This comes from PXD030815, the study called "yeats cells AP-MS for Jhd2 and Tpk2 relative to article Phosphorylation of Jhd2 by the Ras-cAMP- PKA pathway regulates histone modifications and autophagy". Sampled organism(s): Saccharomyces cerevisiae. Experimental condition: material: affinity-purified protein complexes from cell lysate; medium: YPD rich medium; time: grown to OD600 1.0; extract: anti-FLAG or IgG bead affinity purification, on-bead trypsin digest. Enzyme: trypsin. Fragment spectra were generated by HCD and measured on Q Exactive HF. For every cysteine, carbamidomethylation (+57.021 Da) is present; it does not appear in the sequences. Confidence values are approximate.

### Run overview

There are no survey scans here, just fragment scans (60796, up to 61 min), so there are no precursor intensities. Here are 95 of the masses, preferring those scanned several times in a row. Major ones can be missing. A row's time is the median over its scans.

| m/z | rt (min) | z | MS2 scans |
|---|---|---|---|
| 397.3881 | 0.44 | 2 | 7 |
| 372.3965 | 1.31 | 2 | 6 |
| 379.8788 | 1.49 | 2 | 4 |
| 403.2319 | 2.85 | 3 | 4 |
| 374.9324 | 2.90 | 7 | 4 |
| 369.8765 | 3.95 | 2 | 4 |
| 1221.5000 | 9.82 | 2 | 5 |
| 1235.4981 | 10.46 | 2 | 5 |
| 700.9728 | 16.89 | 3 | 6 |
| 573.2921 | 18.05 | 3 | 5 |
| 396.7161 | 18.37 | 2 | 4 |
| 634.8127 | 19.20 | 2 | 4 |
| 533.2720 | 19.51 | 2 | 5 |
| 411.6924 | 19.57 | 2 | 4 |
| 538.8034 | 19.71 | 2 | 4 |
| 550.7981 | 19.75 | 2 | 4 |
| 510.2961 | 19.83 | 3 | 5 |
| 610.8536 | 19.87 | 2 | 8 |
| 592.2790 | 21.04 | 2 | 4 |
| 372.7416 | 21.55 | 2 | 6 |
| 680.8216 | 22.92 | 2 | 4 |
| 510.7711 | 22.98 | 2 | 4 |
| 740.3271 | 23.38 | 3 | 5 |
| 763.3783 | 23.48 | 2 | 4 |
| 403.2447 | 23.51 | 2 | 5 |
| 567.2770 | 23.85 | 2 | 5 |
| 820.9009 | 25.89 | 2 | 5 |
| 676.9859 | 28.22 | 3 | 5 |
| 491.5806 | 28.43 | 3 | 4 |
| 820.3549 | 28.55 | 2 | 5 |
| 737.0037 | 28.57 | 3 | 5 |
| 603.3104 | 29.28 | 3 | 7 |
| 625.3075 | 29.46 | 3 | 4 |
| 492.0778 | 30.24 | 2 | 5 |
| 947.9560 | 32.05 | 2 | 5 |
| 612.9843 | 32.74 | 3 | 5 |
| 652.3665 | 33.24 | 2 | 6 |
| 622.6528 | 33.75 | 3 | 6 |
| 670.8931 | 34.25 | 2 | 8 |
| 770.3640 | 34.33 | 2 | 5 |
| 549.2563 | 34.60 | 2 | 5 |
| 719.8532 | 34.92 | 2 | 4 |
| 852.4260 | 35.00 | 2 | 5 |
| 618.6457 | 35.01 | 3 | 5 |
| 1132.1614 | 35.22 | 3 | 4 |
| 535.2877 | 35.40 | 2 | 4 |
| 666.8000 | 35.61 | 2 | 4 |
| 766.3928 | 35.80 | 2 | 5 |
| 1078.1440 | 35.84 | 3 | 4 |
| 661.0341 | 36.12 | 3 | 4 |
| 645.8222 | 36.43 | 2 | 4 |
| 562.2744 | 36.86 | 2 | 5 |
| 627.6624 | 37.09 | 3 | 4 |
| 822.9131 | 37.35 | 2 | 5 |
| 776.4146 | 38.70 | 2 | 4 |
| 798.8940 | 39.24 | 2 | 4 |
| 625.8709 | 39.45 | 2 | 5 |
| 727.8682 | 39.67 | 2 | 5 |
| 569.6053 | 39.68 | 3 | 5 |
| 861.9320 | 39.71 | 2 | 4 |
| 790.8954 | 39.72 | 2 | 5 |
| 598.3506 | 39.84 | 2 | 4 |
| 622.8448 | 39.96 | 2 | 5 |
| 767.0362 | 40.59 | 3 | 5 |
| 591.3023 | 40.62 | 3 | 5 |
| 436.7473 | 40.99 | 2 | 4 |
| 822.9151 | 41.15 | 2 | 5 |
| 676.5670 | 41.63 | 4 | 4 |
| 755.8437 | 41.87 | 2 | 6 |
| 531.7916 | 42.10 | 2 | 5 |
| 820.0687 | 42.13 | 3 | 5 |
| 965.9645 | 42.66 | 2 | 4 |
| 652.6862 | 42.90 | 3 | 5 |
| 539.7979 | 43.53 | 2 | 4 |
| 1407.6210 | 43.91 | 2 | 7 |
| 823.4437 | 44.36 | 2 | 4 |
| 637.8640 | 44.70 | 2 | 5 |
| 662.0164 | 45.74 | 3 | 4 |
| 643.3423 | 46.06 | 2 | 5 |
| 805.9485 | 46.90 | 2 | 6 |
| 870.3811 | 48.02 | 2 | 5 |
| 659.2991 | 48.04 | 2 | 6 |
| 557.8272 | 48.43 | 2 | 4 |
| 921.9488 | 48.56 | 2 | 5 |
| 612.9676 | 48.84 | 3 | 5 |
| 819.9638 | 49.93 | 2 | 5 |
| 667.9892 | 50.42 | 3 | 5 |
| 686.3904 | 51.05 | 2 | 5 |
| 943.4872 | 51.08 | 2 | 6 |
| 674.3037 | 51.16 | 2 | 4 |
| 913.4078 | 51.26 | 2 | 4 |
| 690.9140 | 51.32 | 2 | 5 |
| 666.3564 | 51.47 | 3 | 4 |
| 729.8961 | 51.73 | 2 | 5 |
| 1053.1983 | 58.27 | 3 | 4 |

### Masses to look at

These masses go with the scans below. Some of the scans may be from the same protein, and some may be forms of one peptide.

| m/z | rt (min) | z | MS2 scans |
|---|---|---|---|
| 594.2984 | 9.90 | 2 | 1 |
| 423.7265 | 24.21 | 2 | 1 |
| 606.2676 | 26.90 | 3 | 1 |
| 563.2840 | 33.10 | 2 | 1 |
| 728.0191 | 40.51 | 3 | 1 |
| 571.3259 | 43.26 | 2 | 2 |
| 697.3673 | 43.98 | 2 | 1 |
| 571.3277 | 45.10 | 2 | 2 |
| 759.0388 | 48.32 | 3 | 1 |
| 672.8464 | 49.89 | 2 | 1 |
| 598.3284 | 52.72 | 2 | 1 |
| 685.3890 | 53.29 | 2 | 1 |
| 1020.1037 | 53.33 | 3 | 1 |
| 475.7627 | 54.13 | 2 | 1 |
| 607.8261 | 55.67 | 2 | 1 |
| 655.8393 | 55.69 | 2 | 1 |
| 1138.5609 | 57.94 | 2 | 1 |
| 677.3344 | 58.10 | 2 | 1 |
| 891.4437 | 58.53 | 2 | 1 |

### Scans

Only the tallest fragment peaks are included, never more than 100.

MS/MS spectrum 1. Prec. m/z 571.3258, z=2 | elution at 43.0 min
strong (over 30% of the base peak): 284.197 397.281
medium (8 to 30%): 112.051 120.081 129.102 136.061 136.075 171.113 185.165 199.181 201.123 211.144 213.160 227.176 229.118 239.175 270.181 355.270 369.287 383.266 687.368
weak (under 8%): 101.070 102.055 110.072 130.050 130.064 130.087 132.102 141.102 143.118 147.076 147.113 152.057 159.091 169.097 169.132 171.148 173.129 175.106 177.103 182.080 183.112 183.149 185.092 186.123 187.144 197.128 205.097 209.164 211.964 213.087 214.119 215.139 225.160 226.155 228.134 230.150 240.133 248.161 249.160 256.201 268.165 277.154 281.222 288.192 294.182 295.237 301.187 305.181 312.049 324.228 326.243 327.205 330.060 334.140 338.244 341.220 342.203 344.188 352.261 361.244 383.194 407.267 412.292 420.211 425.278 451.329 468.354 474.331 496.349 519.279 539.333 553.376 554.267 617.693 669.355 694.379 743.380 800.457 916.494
Ion assignments: 229.118 -> b2; 687.368 -> y7; 201.123 -> a2; 129.102 -> y1-H2O; 342.203 -> b3; 147.113 -> y1; 248.161 -> y2; 130.087 -> y1-NH3; 305.181 -> y3; 800.457 -> y8; 344.188 -> y7²⁺; 669.355 -> y7-H2O; 420.211 -> y4; 230.150 -> y2-H2O; 519.279 -> y5
Potential peptides:
1. DLLIPAVN[+0.9840]GTK, probability 90%
From: Putative uncharacterized oxidoreductase YGL039W (YGL039W, P53183)

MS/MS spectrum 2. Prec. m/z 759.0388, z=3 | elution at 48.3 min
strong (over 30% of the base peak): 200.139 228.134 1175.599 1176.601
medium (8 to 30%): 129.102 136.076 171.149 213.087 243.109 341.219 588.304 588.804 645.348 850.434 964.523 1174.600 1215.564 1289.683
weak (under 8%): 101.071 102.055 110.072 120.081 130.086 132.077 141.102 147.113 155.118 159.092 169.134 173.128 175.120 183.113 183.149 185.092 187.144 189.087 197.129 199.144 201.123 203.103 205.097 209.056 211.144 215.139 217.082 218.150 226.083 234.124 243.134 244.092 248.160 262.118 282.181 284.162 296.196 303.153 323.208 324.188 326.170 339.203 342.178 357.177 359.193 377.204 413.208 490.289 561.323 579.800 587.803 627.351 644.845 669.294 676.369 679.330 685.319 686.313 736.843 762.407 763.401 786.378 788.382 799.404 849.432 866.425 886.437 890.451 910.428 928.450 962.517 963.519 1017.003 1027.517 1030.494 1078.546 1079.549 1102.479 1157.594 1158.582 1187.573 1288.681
Ion assignments: 200.139 -> y2-H2O; 129.102 -> y1-H2O; 147.113 -> y1; 215.139 -> a2; 120.081 -> imm(F); 243.134 -> b2; 201.123 -> y2-NH3; 110.072 -> imm(H); 130.086 -> y1-NH3; 357.177 -> b3; 786.378 -> y16²⁺; 886.437 -> y18²⁺; 1027.517 -> y11; 218.150 -> y2; 679.330 -> y14²⁺; 736.843 -> y15²⁺; 102.055 -> imm(E); 890.451 -> y10
Potential peptides:
1. LENFSIVDCGLHDGGGVSSLAK, probability 90%
From: Ubiquitin fusion degradation protein 4 (UFD4, P33202)

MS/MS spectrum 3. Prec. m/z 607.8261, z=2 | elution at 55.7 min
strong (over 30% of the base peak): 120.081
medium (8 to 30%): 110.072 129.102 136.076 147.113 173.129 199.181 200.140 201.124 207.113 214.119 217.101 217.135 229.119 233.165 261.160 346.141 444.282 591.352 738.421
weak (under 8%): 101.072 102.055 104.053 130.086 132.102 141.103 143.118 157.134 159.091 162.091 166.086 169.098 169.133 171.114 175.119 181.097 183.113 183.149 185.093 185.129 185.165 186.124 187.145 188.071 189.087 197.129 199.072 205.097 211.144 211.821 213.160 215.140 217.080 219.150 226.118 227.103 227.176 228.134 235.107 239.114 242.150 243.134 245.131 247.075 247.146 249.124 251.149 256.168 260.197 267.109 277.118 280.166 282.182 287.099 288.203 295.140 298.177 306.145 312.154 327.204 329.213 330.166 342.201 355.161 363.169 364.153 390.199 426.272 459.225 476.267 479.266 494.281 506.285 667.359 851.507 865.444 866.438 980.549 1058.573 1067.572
Ion assignments: 120.081 -> imm(F); 444.282 -> y4; 207.113 -> a2; 346.141 -> b3-H2O; 129.102 -> y1-H2O; 147.113 -> y1; 217.101 -> b2-H2O; 591.352 -> y5; 738.421 -> y6; 235.107 -> b2; 102.055 -> imm(E); 130.086 -> y1-NH3; 280.166 -> internal PSI-H2O; 330.166 -> internal SEL; 364.153 -> b3; 260.197 -> y2; 851.507 -> y7; 980.549 -> y8; 329.213 -> y3-H2O; 298.177 -> internal PSI; 312.154 -> internal SEL-H2O; 1067.572 -> y9; 459.225 -> b4-H2O; 426.272 -> y4-H2O
Potential peptides:
1. FSELFFPSIK, probability 99%
From: Ubiquitin fusion degradation protein 4 (UFD4, P33202)

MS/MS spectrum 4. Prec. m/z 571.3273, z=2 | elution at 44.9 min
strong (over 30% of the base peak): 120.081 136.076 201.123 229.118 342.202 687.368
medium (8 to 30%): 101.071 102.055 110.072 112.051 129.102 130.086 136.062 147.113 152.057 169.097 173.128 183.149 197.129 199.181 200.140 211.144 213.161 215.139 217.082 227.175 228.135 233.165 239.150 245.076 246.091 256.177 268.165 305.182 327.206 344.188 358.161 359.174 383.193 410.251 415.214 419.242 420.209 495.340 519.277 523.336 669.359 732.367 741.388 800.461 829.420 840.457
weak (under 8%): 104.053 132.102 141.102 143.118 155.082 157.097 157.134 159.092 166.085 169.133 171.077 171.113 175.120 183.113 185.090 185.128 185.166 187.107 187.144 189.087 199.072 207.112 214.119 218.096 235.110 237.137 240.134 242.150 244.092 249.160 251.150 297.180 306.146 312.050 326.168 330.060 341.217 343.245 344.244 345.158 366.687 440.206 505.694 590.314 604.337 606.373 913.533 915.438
Same precursor as scan 1, but 2 min later. Recurring here: that scan's b2, b3, y1, y3, y4, y5, y7 and y7²⁺.
Ion assignments: 229.118 -> b2; 687.368 -> y7; 201.123 -> a2; 342.202 -> b3; 129.102 -> y1-H2O; 420.209 -> y4; 147.113 -> y1; 130.086 -> y1-NH3; 305.182 -> y3; 383.193 -> internal PAVN[+0.9840]; 669.359 -> y7-H2O; 519.277 -> y5; 268.165 -> internal PAV; 344.188 -> y7²⁺; 590.314 -> y6; 913.533 -> y9
Potential peptides:
1. DLLIPAVN[+0.9840]GTK, probability 99%
From: Putative uncharacterized oxidoreductase YGL039W (YGL039W, P53183)

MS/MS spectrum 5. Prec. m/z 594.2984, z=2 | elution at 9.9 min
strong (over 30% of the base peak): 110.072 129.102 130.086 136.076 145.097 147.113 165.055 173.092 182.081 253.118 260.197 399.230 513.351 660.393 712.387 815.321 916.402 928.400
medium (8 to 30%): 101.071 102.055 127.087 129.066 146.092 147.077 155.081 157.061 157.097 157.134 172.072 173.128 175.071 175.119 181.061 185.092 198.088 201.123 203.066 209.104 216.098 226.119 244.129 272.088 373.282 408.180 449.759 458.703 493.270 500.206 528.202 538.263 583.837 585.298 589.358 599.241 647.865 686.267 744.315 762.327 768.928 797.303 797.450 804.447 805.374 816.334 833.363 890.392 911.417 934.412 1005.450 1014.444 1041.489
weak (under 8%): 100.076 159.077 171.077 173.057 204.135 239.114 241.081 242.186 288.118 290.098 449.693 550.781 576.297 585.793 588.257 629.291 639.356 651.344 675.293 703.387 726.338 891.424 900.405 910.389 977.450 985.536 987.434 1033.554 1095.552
Ion assignments: 147.113 -> y1; 129.102 -> y1-H2O; 110.072 -> imm(H); 130.086 -> y1-NH3; 815.321 -> b8; 928.400 -> b9; 660.393 -> y6; 260.197 -> y2; 399.230 -> y7²⁺; 203.066 -> b2; 493.270 -> y9²⁺; 599.241 -> b6; 797.450 -> y7; 797.303 -> b8-H2O; 589.358 -> y5; 528.202 -> b5; 175.071 -> a2; 585.298 -> precursor-H2O²⁺; 102.055 -> imm(E); 272.088 -> b3-H2O; 686.267 -> b7; 449.759 -> y8²⁺; 1041.489 -> b10; 373.282 -> y3; 910.389 -> b9-H2O; 550.781 -> y10²⁺; 288.118 -> internal ASE; 900.405 -> a9; 985.536 -> y9; 585.793 -> precursor-NH3²⁺; 290.098 -> b3; 242.186 -> y2-H2O
Potential peptides:
1. SDSTHASEILK, probability 99%
From: Histone demethylase JHD2 (JHD2, P47156)

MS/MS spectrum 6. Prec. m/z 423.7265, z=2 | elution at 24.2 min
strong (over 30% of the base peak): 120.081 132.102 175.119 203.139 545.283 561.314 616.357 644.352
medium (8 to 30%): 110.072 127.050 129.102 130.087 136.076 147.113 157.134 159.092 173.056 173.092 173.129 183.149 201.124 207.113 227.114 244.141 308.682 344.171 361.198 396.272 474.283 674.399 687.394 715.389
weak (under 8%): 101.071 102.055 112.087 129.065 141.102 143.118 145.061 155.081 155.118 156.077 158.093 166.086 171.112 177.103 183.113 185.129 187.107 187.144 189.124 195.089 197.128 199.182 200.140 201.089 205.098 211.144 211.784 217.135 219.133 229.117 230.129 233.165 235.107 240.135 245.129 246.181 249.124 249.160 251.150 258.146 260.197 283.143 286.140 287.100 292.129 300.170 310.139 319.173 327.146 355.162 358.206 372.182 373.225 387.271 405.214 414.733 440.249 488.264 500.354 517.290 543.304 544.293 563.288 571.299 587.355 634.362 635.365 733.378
Ion assignments: 561.314 -> y4; 175.119 -> y1; 474.283 -> y3; 674.399 -> y5; 361.198 -> y2; 344.171 -> y2-NH3; 159.092 -> imm(W); 173.056 -> b2; 145.061 -> a2; 355.162 -> b4-H2O; 286.140 -> b3; 158.093 -> y1-NH3; 544.293 -> y4-NH3; 258.146 -> a3; 543.304 -> y4-H2O; 112.087 -> imm(R-NH3)
Potential peptides:
1. GDISLWR, probability 99%
From: Histone demethylase JHD2 (JHD2, P47156)

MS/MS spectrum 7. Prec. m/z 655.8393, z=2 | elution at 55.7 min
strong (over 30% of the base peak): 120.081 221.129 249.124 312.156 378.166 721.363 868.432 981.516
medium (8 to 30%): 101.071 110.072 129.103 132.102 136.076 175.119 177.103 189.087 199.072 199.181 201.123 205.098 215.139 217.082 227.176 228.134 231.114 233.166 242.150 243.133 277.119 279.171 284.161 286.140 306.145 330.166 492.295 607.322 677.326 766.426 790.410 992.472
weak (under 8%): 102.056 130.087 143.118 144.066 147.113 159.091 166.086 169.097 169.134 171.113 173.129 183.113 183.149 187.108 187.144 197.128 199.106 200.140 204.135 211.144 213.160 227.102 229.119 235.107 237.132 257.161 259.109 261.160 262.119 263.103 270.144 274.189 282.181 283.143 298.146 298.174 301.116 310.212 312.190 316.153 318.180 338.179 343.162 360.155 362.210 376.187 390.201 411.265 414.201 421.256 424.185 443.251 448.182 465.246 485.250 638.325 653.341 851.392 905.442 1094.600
Ion assignments: 868.432 -> y7; 312.156 -> b3-H2O; 120.081 -> imm(F); 981.516 -> y8; 721.363 -> y6; 492.295 -> y4; 330.166 -> b3; 217.082 -> b2; 199.072 -> b2-H2O; 175.119 -> y1; 189.087 -> a2; 607.322 -> y5; 1094.600 -> y9; 318.180 -> internal AFV; 443.251 -> b4; 421.256 -> y3; 274.189 -> y2; 301.116 -> internal NDA; 448.182 -> internal FNDA; 257.161 -> y2-NH3
Potential peptides:
1. DTLLFNDAFVR, probability 99%
From: Histone demethylase JHD2 (JHD2, P47156)

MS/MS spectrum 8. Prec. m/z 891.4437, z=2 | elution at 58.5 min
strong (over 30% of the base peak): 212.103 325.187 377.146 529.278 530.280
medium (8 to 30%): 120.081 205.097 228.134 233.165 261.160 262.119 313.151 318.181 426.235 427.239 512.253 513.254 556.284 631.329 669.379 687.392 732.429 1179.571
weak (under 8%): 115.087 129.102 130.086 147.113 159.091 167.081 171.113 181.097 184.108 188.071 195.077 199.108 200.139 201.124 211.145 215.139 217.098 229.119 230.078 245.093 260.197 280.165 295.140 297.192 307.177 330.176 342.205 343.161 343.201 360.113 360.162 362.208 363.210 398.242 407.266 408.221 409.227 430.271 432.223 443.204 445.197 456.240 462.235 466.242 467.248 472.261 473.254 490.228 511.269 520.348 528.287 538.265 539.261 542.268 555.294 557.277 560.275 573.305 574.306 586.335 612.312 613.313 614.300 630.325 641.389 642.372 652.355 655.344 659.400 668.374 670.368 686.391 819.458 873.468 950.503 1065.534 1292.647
Ion assignments: 377.146 -> b3; 120.081 -> imm(F); 262.119 -> b2; 732.429 -> y6; 1179.571 -> y10; 147.113 -> y1; 520.348 -> y4; 407.266 -> y3; 819.458 -> y7; 950.503 -> y8; 260.197 -> y2; 1292.647 -> y11; 490.228 -> b4; 1065.534 -> y9; 462.235 -> a4; 129.102 -> y1-H2O; 130.086 -> y1-NH3; 245.093 -> b2-NH3
Potential peptides:
1. FNDLLNDMSPDLFIK, probability 99%
From: Histone demethylase JHD2 (JHD2, P47156)

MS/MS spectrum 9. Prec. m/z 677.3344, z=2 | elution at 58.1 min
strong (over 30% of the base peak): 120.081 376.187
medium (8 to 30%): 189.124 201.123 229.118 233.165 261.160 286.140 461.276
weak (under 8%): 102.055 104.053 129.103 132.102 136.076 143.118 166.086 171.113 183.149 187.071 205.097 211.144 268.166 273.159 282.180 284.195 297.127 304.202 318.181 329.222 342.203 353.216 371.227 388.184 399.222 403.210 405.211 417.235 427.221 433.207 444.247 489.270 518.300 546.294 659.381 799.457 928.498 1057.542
Ion assignments: nothing assigned
Potential peptides: unidentified

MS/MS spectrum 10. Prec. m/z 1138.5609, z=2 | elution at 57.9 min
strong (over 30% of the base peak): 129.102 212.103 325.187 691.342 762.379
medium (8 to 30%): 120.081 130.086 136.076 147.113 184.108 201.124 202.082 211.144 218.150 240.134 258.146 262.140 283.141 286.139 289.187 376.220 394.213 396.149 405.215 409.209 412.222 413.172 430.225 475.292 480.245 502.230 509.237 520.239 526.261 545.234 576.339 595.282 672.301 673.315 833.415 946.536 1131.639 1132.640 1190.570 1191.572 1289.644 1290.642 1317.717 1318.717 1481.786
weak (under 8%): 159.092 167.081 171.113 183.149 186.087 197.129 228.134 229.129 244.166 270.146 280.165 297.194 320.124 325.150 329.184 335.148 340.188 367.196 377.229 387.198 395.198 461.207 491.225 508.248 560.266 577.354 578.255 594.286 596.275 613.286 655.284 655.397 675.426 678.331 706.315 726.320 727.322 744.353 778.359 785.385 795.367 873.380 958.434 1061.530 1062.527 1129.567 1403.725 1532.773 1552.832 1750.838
Ion assignments: 691.342 -> y6; 325.187 -> internal PNL; 762.379 -> y7; 129.102 -> y1-H2O; 833.415 -> y8; 240.134 -> internal AAP; 526.261 -> b5; 147.113 -> y1; 545.234 -> internal PNAFD; 1290.642 -> y12+i; 412.222 -> internal PNLS; 672.301 -> internal PNLSME; 202.082 -> b2; 1191.572 -> y11+i; 120.081 -> imm(F); 409.209 -> y3; 283.141 -> internal APN; 1289.644 -> y12; 480.245 -> y4; 509.237 -> b5-NH3; 1190.570 -> y11; 262.140 -> y2; 396.149 -> b4-NH3; 130.086 -> y1-NH3; 595.282 -> b6-H2O; 1062.527 -> y10+i; 1061.530 -> y10; 873.380 -> b8; 508.248 -> b5-H2O; 596.275 -> b6-NH3; 594.286 -> y5; 727.322 -> b7-H2O+i; 726.320 -> b7-H2O; 461.207 -> internal LSME
Potential peptides:
1. SNPNLSMEIVEDIAAPNAFDK via the M+1 peak, probability 90%
From: Putative uncharacterized oxidoreductase YGL039W (YGL039W, P53183)

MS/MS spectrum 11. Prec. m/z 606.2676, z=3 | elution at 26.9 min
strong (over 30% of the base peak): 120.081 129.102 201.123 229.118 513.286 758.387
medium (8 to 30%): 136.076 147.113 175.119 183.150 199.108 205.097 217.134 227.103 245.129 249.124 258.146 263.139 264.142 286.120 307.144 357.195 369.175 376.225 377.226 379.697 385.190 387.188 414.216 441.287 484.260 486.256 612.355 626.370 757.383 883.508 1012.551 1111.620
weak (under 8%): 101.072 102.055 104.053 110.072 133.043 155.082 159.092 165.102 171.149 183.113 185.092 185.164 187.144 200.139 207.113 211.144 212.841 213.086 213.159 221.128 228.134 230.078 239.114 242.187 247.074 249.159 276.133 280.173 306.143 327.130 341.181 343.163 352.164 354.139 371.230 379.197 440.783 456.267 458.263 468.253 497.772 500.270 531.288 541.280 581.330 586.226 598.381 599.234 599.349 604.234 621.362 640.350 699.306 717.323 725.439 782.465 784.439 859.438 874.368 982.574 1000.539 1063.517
Ion assignments: 120.081 -> imm(F); 129.102 -> y1-H2O; 136.076 -> imm(Y); 307.144 -> y2; 147.113 -> y1; 239.114 -> b2; 110.072 -> imm(H); 874.368 -> y6; 102.055 -> imm(E); 699.306 -> b6-H2O; 717.323 -> b6; 586.226 -> b5-H2O; 604.234 -> b5; 101.072 -> imm(Q); 354.139 -> b3; 133.043 -> imm(C(cam))
Potential peptides:
1. THDYSLPEFQEYCK, probability 60%
From: Histone demethylase JHD2 (JHD2, P47156), if the peptide is right

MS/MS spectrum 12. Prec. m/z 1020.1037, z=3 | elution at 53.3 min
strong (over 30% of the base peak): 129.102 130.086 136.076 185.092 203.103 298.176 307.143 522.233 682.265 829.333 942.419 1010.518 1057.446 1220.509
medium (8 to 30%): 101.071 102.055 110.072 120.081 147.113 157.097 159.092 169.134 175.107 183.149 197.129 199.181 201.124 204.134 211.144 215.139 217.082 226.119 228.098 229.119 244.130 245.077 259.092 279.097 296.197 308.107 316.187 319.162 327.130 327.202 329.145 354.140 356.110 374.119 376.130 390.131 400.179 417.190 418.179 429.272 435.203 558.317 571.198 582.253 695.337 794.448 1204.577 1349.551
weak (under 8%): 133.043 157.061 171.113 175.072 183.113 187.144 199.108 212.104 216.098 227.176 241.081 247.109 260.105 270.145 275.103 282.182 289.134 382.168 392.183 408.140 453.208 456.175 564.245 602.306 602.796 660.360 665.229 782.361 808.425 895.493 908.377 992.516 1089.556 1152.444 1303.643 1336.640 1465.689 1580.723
Ion assignments: 829.333 -> y6; 682.265 -> y5; 298.176 -> b3-H2O; 522.233 -> y4; 307.143 -> y2; 129.102 -> y1-H2O; 136.076 -> imm(Y); 1057.446 -> y8; 203.103 -> b2; 185.092 -> b2-H2O; 942.419 -> y7; 130.086 -> y1-NH3; 1010.518 -> b9; 1220.509 -> y9; 175.107 -> a2; 245.077 -> internal DE; 316.187 -> b3; 201.124 -> internal EV-CO; 120.081 -> imm(F); 147.113 -> y1; 374.119 -> internal EDE; 418.179 -> y3-NH3; 197.129 -> internal TL-H2O; 354.140 -> internal HTD; 571.198 -> internal PNDED; 102.055 -> imm(E); 279.097 -> internal YD; 435.203 -> y3; 229.119 -> internal EV; 417.190 -> y3-H2O; 1204.577 -> b11-NH3; 259.092 -> internal EE; 110.072 -> imm(H); 376.130 -> internal CSQ; 327.130 -> internal DPN; 356.110 -> internal EDE-H2O; 308.107 -> internal FC; 101.071 -> imm(Q); 1349.551 -> y10; 217.082 -> internal TD; 794.448 -> b7; 429.272 -> b4; 390.131 -> internal EYD-H2O; 558.317 -> b5; 199.181 -> internal LL-CO; 215.139 -> internal TL; 895.493 -> b8; 1336.640 -> b12; 1089.556 -> b10-H2O; 133.043 -> imm(C(cam)); 227.176 -> internal LL; 241.081 -> internal EE-H2O; 1465.689 -> b13; 453.208 -> internal VHTD; 602.796 -> b11-NH3²⁺; 187.144 -> internal TL-CO; 289.134 -> y2-H2O; 408.140 -> internal EYD; 216.098 -> internal SQ; 1580.723 -> b14; 456.175 -> internal PNDE; 392.183 -> internal YDI; 212.104 -> internal PN; 602.306 -> b11-H2O²⁺
Potential peptides:
1. TTLLEVHTDPNDEDEEYDIFCSQCK, probability 99%
From: Histone demethylase JHD2 (JHD2, P47156)

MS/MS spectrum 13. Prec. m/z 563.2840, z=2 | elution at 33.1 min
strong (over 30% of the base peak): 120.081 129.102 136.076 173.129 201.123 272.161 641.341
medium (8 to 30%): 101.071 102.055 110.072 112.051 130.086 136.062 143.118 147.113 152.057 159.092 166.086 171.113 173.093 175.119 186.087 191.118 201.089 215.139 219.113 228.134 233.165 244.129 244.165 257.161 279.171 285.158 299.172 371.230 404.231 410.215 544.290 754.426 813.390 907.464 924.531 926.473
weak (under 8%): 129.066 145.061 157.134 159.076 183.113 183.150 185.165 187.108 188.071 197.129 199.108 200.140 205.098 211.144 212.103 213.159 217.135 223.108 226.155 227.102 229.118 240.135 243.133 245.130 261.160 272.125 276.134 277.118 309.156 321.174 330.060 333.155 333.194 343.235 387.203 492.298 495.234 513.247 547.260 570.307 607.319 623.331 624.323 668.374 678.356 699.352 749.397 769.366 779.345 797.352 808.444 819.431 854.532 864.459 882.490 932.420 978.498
Ion assignments: 120.081 -> imm(F); 907.464 -> y9; 175.119 -> y1; 191.118 -> a2; 219.113 -> b2; 678.356 -> y6; 276.134 -> b3; 749.397 -> y7; 607.319 -> y5; 492.298 -> y4; 978.498 -> y10
Potential peptides:
1. FAGTAADIFGR, probability 85%
From: Myo-inositol transporter 1 (ITR1, P30605)

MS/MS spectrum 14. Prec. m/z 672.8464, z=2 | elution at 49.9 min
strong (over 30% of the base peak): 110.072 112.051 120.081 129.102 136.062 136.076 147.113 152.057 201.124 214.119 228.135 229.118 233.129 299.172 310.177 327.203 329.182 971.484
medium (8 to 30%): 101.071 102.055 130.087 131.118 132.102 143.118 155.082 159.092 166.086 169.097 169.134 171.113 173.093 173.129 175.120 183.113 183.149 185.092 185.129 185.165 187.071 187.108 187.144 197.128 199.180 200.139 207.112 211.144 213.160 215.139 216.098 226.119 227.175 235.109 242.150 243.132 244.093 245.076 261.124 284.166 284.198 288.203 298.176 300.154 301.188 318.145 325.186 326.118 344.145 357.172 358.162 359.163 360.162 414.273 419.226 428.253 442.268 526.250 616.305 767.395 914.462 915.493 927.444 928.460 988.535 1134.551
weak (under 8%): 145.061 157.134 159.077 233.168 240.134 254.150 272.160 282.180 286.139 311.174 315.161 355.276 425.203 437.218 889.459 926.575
Ion assignments: 136.076 -> imm(Y); 120.081 -> imm(F); 129.102 -> y1-H2O; 310.177 -> y2; 971.484 -> y9; 147.113 -> y1; 183.149 -> a2; 1134.551 -> y10; 211.144 -> b2; 242.150 -> internal GAI; 616.305 -> y11²⁺; 130.087 -> y1-NH3; 767.395 -> y7; 526.250 -> y4; 318.145 -> internal PYG; 914.462 -> y8; 425.203 -> y3
Potential peptides:
1. LPYGFGAITDYK, probability 99%
From: Histone demethylase JHD2 (JHD2, P47156)

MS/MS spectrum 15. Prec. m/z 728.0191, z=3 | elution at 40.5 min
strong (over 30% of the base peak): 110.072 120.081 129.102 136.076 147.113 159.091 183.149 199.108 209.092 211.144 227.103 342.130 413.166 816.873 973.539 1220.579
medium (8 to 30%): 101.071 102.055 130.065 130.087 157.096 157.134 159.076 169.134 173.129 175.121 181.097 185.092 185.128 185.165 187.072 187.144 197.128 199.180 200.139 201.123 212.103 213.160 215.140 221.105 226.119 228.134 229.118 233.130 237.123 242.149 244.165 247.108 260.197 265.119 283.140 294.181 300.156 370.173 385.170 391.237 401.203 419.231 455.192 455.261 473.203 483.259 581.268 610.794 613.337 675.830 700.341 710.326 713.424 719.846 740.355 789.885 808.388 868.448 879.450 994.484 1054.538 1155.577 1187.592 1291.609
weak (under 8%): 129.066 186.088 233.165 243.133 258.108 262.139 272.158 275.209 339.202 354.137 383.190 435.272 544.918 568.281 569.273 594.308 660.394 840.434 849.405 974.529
Compared with scan 5, the neutral mass is about 994.45 Da heavier. The peaks in common include scan 5's y1, y2 and y6.
Ion assignments: 136.076 -> imm(Y); 129.102 -> y1-H2O; 147.113 -> y1; 227.103 -> b2; 110.072 -> imm(H); 199.108 -> a2; 209.092 -> b2-H2O; 187.144 -> y3²⁺; 130.087 -> y1-NH3; 260.197 -> y2; 473.203 -> b4-H2O; 102.055 -> a1; 789.885 -> y14²⁺; 675.830 -> y12²⁺; 1187.592 -> y11; 740.355 -> y13²⁺; 660.394 -> y6
Potential peptides:
1. EPYTIVEYSDSTHASEILK, probability 90%
From: Histone demethylase JHD2 (JHD2, P47156)
Apparently also in the isolation window: DAITWLNEHDIK [z=2] - 187.072 -> b2; 300.156 -> b3; 401.203 -> b4; 868.448 -> y7; 1054.538 -> y8; 1155.577 -> y9

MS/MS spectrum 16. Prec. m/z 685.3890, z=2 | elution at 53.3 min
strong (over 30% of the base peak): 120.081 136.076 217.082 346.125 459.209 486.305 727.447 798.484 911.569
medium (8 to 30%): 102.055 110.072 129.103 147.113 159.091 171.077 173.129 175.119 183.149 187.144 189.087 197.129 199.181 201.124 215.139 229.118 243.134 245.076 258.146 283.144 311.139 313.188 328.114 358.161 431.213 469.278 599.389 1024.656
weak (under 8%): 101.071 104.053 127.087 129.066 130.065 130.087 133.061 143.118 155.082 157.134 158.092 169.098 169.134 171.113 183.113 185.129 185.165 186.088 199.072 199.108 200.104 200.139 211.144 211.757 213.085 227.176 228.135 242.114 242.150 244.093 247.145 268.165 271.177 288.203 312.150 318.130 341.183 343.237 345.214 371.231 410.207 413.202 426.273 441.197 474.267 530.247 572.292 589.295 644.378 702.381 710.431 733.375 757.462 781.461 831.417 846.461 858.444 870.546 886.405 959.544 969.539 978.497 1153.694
Ion assignments: 798.484 -> y7; 346.125 -> b3; 217.082 -> b2; 911.569 -> y8; 486.305 -> y4; 459.209 -> b4; 727.447 -> y6; 175.119 -> y1; 599.389 -> y5; 243.134 -> internal EL; 469.278 -> y4-NH3; 189.087 -> a2; 215.139 -> internal TL; 245.076 -> internal DE; 1024.656 -> y9; 358.161 -> internal DEL; 102.055 -> imm(E); 197.129 -> internal TL-H2O; 199.181 -> internal LI-CO; 431.213 -> a4; 187.144 -> internal TL-CO; 328.114 -> b3-H2O; 313.188 -> internal IAQ; 183.149 -> internal IP-CO; 441.197 -> b4-H2O; 572.292 -> b5; 101.071 -> imm(Q); 288.203 -> y2; 227.176 -> internal LI; 426.273 -> internal LIAQ; 211.144 -> internal IP; 171.113 -> internal PT-CO; 199.072 -> b2-H2O; 318.130 -> a3; 200.104 -> internal AQ; 1153.694 -> y10; 185.129 -> internal IA; 199.108 -> internal PT; 271.177 -> y2-NH3; 157.134 -> internal IA-CO; 158.092 -> y1-NH3; 242.150 -> internal QI; 781.461 -> y7-NH3
Potential peptides:
1. TDELIAQIPTLR, probability 99%
From: AMP deaminase (AMD1, P15274)

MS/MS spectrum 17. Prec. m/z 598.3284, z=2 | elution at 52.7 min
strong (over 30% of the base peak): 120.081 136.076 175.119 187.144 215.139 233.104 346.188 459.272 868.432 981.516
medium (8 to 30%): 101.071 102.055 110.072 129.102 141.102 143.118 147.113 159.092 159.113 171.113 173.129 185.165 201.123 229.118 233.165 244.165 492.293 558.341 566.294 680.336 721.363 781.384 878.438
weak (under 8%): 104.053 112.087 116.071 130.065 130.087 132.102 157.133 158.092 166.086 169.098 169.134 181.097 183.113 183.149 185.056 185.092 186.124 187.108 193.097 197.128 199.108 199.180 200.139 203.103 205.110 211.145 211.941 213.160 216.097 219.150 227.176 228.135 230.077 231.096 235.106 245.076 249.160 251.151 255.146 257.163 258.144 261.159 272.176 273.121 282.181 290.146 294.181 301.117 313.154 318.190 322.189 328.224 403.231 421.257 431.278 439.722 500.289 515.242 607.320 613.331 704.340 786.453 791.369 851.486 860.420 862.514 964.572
Compared with scan 7, this peptide measures about 115.02 Da lighter. Recurring here: scan 7's y1, y3, y4, y5, y6, y7 and y8. Shifted by that mass: scan 7's b3 to 215.139 (b2 here), b4 to 328.224 (b3 here).
Ion assignments: 187.144 -> a2; 215.139 -> b2; 120.081 -> imm(F); 868.432 -> y7; 175.119 -> y1; 981.516 -> y8; 721.363 -> y6; 492.293 -> y4; 607.320 -> y5; 328.224 -> b3; 421.257 -> y3; 158.092 -> y1-NH3; 197.128 -> b2-H2O; 704.340 -> y6-NH3; 301.117 -> internal NDA; 112.087 -> imm(R-NH3); 257.163 -> y2-NH3
Potential peptides:
1. TLLFNDAFVR, probability 99%
From: Histone demethylase JHD2 (JHD2, P47156)

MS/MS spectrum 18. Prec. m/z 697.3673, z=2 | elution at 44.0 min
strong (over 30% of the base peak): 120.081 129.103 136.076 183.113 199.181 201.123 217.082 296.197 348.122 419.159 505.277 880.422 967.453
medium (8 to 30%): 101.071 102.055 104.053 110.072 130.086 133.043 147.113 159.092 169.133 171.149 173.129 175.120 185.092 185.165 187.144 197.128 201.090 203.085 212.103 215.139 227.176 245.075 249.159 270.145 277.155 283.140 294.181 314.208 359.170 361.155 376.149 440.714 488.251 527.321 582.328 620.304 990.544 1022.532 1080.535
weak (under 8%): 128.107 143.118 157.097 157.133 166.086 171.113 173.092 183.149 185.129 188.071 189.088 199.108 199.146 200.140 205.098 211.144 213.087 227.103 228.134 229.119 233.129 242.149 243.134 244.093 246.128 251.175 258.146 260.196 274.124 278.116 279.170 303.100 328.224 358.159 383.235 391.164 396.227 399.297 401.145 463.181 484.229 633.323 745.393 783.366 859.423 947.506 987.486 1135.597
Ion assignments: 505.277 -> y4; 296.197 -> b3-H2O; 136.076 -> imm(Y); 201.123 -> b2; 967.453 -> y8; 120.081 -> imm(F); 183.113 -> b2-H2O; 880.422 -> y7; 199.181 -> internal LI-CO; 129.103 -> y1-H2O; 173.129 -> a2; 215.139 -> internal TL; 212.103 -> internal PN; 314.208 -> b3; 147.113 -> y1; 227.176 -> internal LI; 187.144 -> internal TL-CO; 294.181 -> y2; 440.714 -> y7²⁺; 130.086 -> y1-NH3; 359.170 -> internal PNF; 376.149 -> internal PYD; 620.304 -> y5; 197.128 -> internal TL-H2O; 1080.535 -> y9; 488.251 -> y4-NH3; 185.092 -> internal SP; 277.155 -> y2-NH3; 463.181 -> internal SPYD; 157.097 -> internal SP-CO; 213.087 -> internal DP; 484.229 -> y8²⁺; 783.366 -> y6; 328.224 -> internal TLI
Potential peptides:
1. VTLISPYDPNFK, probability 90%
From: Histone demethylase JHD2 (JHD2, P47156)

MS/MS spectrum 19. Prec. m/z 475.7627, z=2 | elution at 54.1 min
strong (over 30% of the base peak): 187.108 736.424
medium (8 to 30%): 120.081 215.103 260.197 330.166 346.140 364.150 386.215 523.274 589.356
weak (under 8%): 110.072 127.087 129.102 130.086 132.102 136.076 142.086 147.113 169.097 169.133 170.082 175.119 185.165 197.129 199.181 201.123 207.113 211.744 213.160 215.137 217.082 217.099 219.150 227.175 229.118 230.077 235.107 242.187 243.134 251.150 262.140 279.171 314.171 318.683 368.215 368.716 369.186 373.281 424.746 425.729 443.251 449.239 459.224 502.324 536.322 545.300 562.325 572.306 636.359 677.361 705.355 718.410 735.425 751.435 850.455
Ion assignments: 187.108 -> a2; 736.424 -> y6; 120.081 -> imm(F); 215.103 -> b2; 589.356 -> y5; 364.150 -> internal FSE; 260.197 -> y2; 330.166 -> internal SEL; 346.140 -> internal FSE-H2O; 147.113 -> y1; 373.281 -> y3; 129.102 -> y1-H2O; 235.107 -> internal FS; 130.086 -> y1-NH3; 502.324 -> y4; 243.134 -> internal EL; 217.082 -> internal SE; 368.716 -> y6²⁺; 443.251 -> internal SELI; 718.410 -> y6-H2O; 207.113 -> internal FS-CO; 199.181 -> internal LI-CO; 217.099 -> internal FS-H2O; 242.187 -> y2-H2O; 227.175 -> internal LI
Potential peptides:
1. DVFSELIK, probability 99%
From: Histone demethylase JHD2 (JHD2, P47156)

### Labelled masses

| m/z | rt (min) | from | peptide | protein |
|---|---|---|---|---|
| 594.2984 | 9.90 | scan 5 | SDSTHASEILK | JHD2 |
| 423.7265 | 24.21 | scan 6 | GDISLWR | JHD2 |
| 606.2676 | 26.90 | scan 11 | THDYSLPEFQEYCK (uncertain) | JHD2, if the peptide is right |
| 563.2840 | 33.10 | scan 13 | FAGTAADIFGR | ITR1 |
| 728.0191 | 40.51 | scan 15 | EPYTIVEYSDSTHASEILK | JHD2 |
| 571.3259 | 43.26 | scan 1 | DLLIPAVN[+0.9840]GTK | YGL039W |
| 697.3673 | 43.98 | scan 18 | VTLISPYDPNFK | JHD2 |
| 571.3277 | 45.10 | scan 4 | DLLIPAVN[+0.9840]GTK | YGL039W |
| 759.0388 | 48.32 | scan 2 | LENFSIVDCGLHDGGGVSSLAK | UFD4 |
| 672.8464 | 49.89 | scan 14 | LPYGFGAITDYK | JHD2 |
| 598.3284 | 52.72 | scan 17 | TLLFNDAFVR | JHD2 |
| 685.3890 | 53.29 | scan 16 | TDELIAQIPTLR | AMD1 |
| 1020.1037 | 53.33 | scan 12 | TTLLEVHTDPNDEDEEYDIFCSQCK | JHD2 |
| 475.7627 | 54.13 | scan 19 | DVFSELIK | JHD2 |
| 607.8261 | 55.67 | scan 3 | FSELFFPSIK | UFD4 |
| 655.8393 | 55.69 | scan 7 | DTLLFNDAFVR | JHD2 |
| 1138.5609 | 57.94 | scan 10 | SNPNLSMEIVEDIAAPNAFDK via the M+1 peak | YGL039W |
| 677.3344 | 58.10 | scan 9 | not assigned | - |
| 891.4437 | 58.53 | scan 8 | FNDLLNDMSPDLFIK | JHD2 |

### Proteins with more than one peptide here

- Scans 1, 4 and 10: 2 peptides of Putative uncharacterized oxidoreductase YGL039W (YGL039W, P53183). These scans cover residues 51-71 and 100-110 of its 348 residues.
- Scans 2 and 3: 2 peptides of Ubiquitin fusion degradation protein 4 (UFD4, P33202). These scans cover residues 597-606 and 809-830 of its 1483 residues.
- Scans 5, 6, 7, 8, 12, 14, 15, 17, 18 and 19: 10 peptides of Histone demethylase JHD2 (JHD2, P47156). These scans cover residues 98-116, 123-130, 156-162, 458-472, 481-492, 538-549, 573-583 and 610-634 of its 728 residues. Scan 11 may belong here too.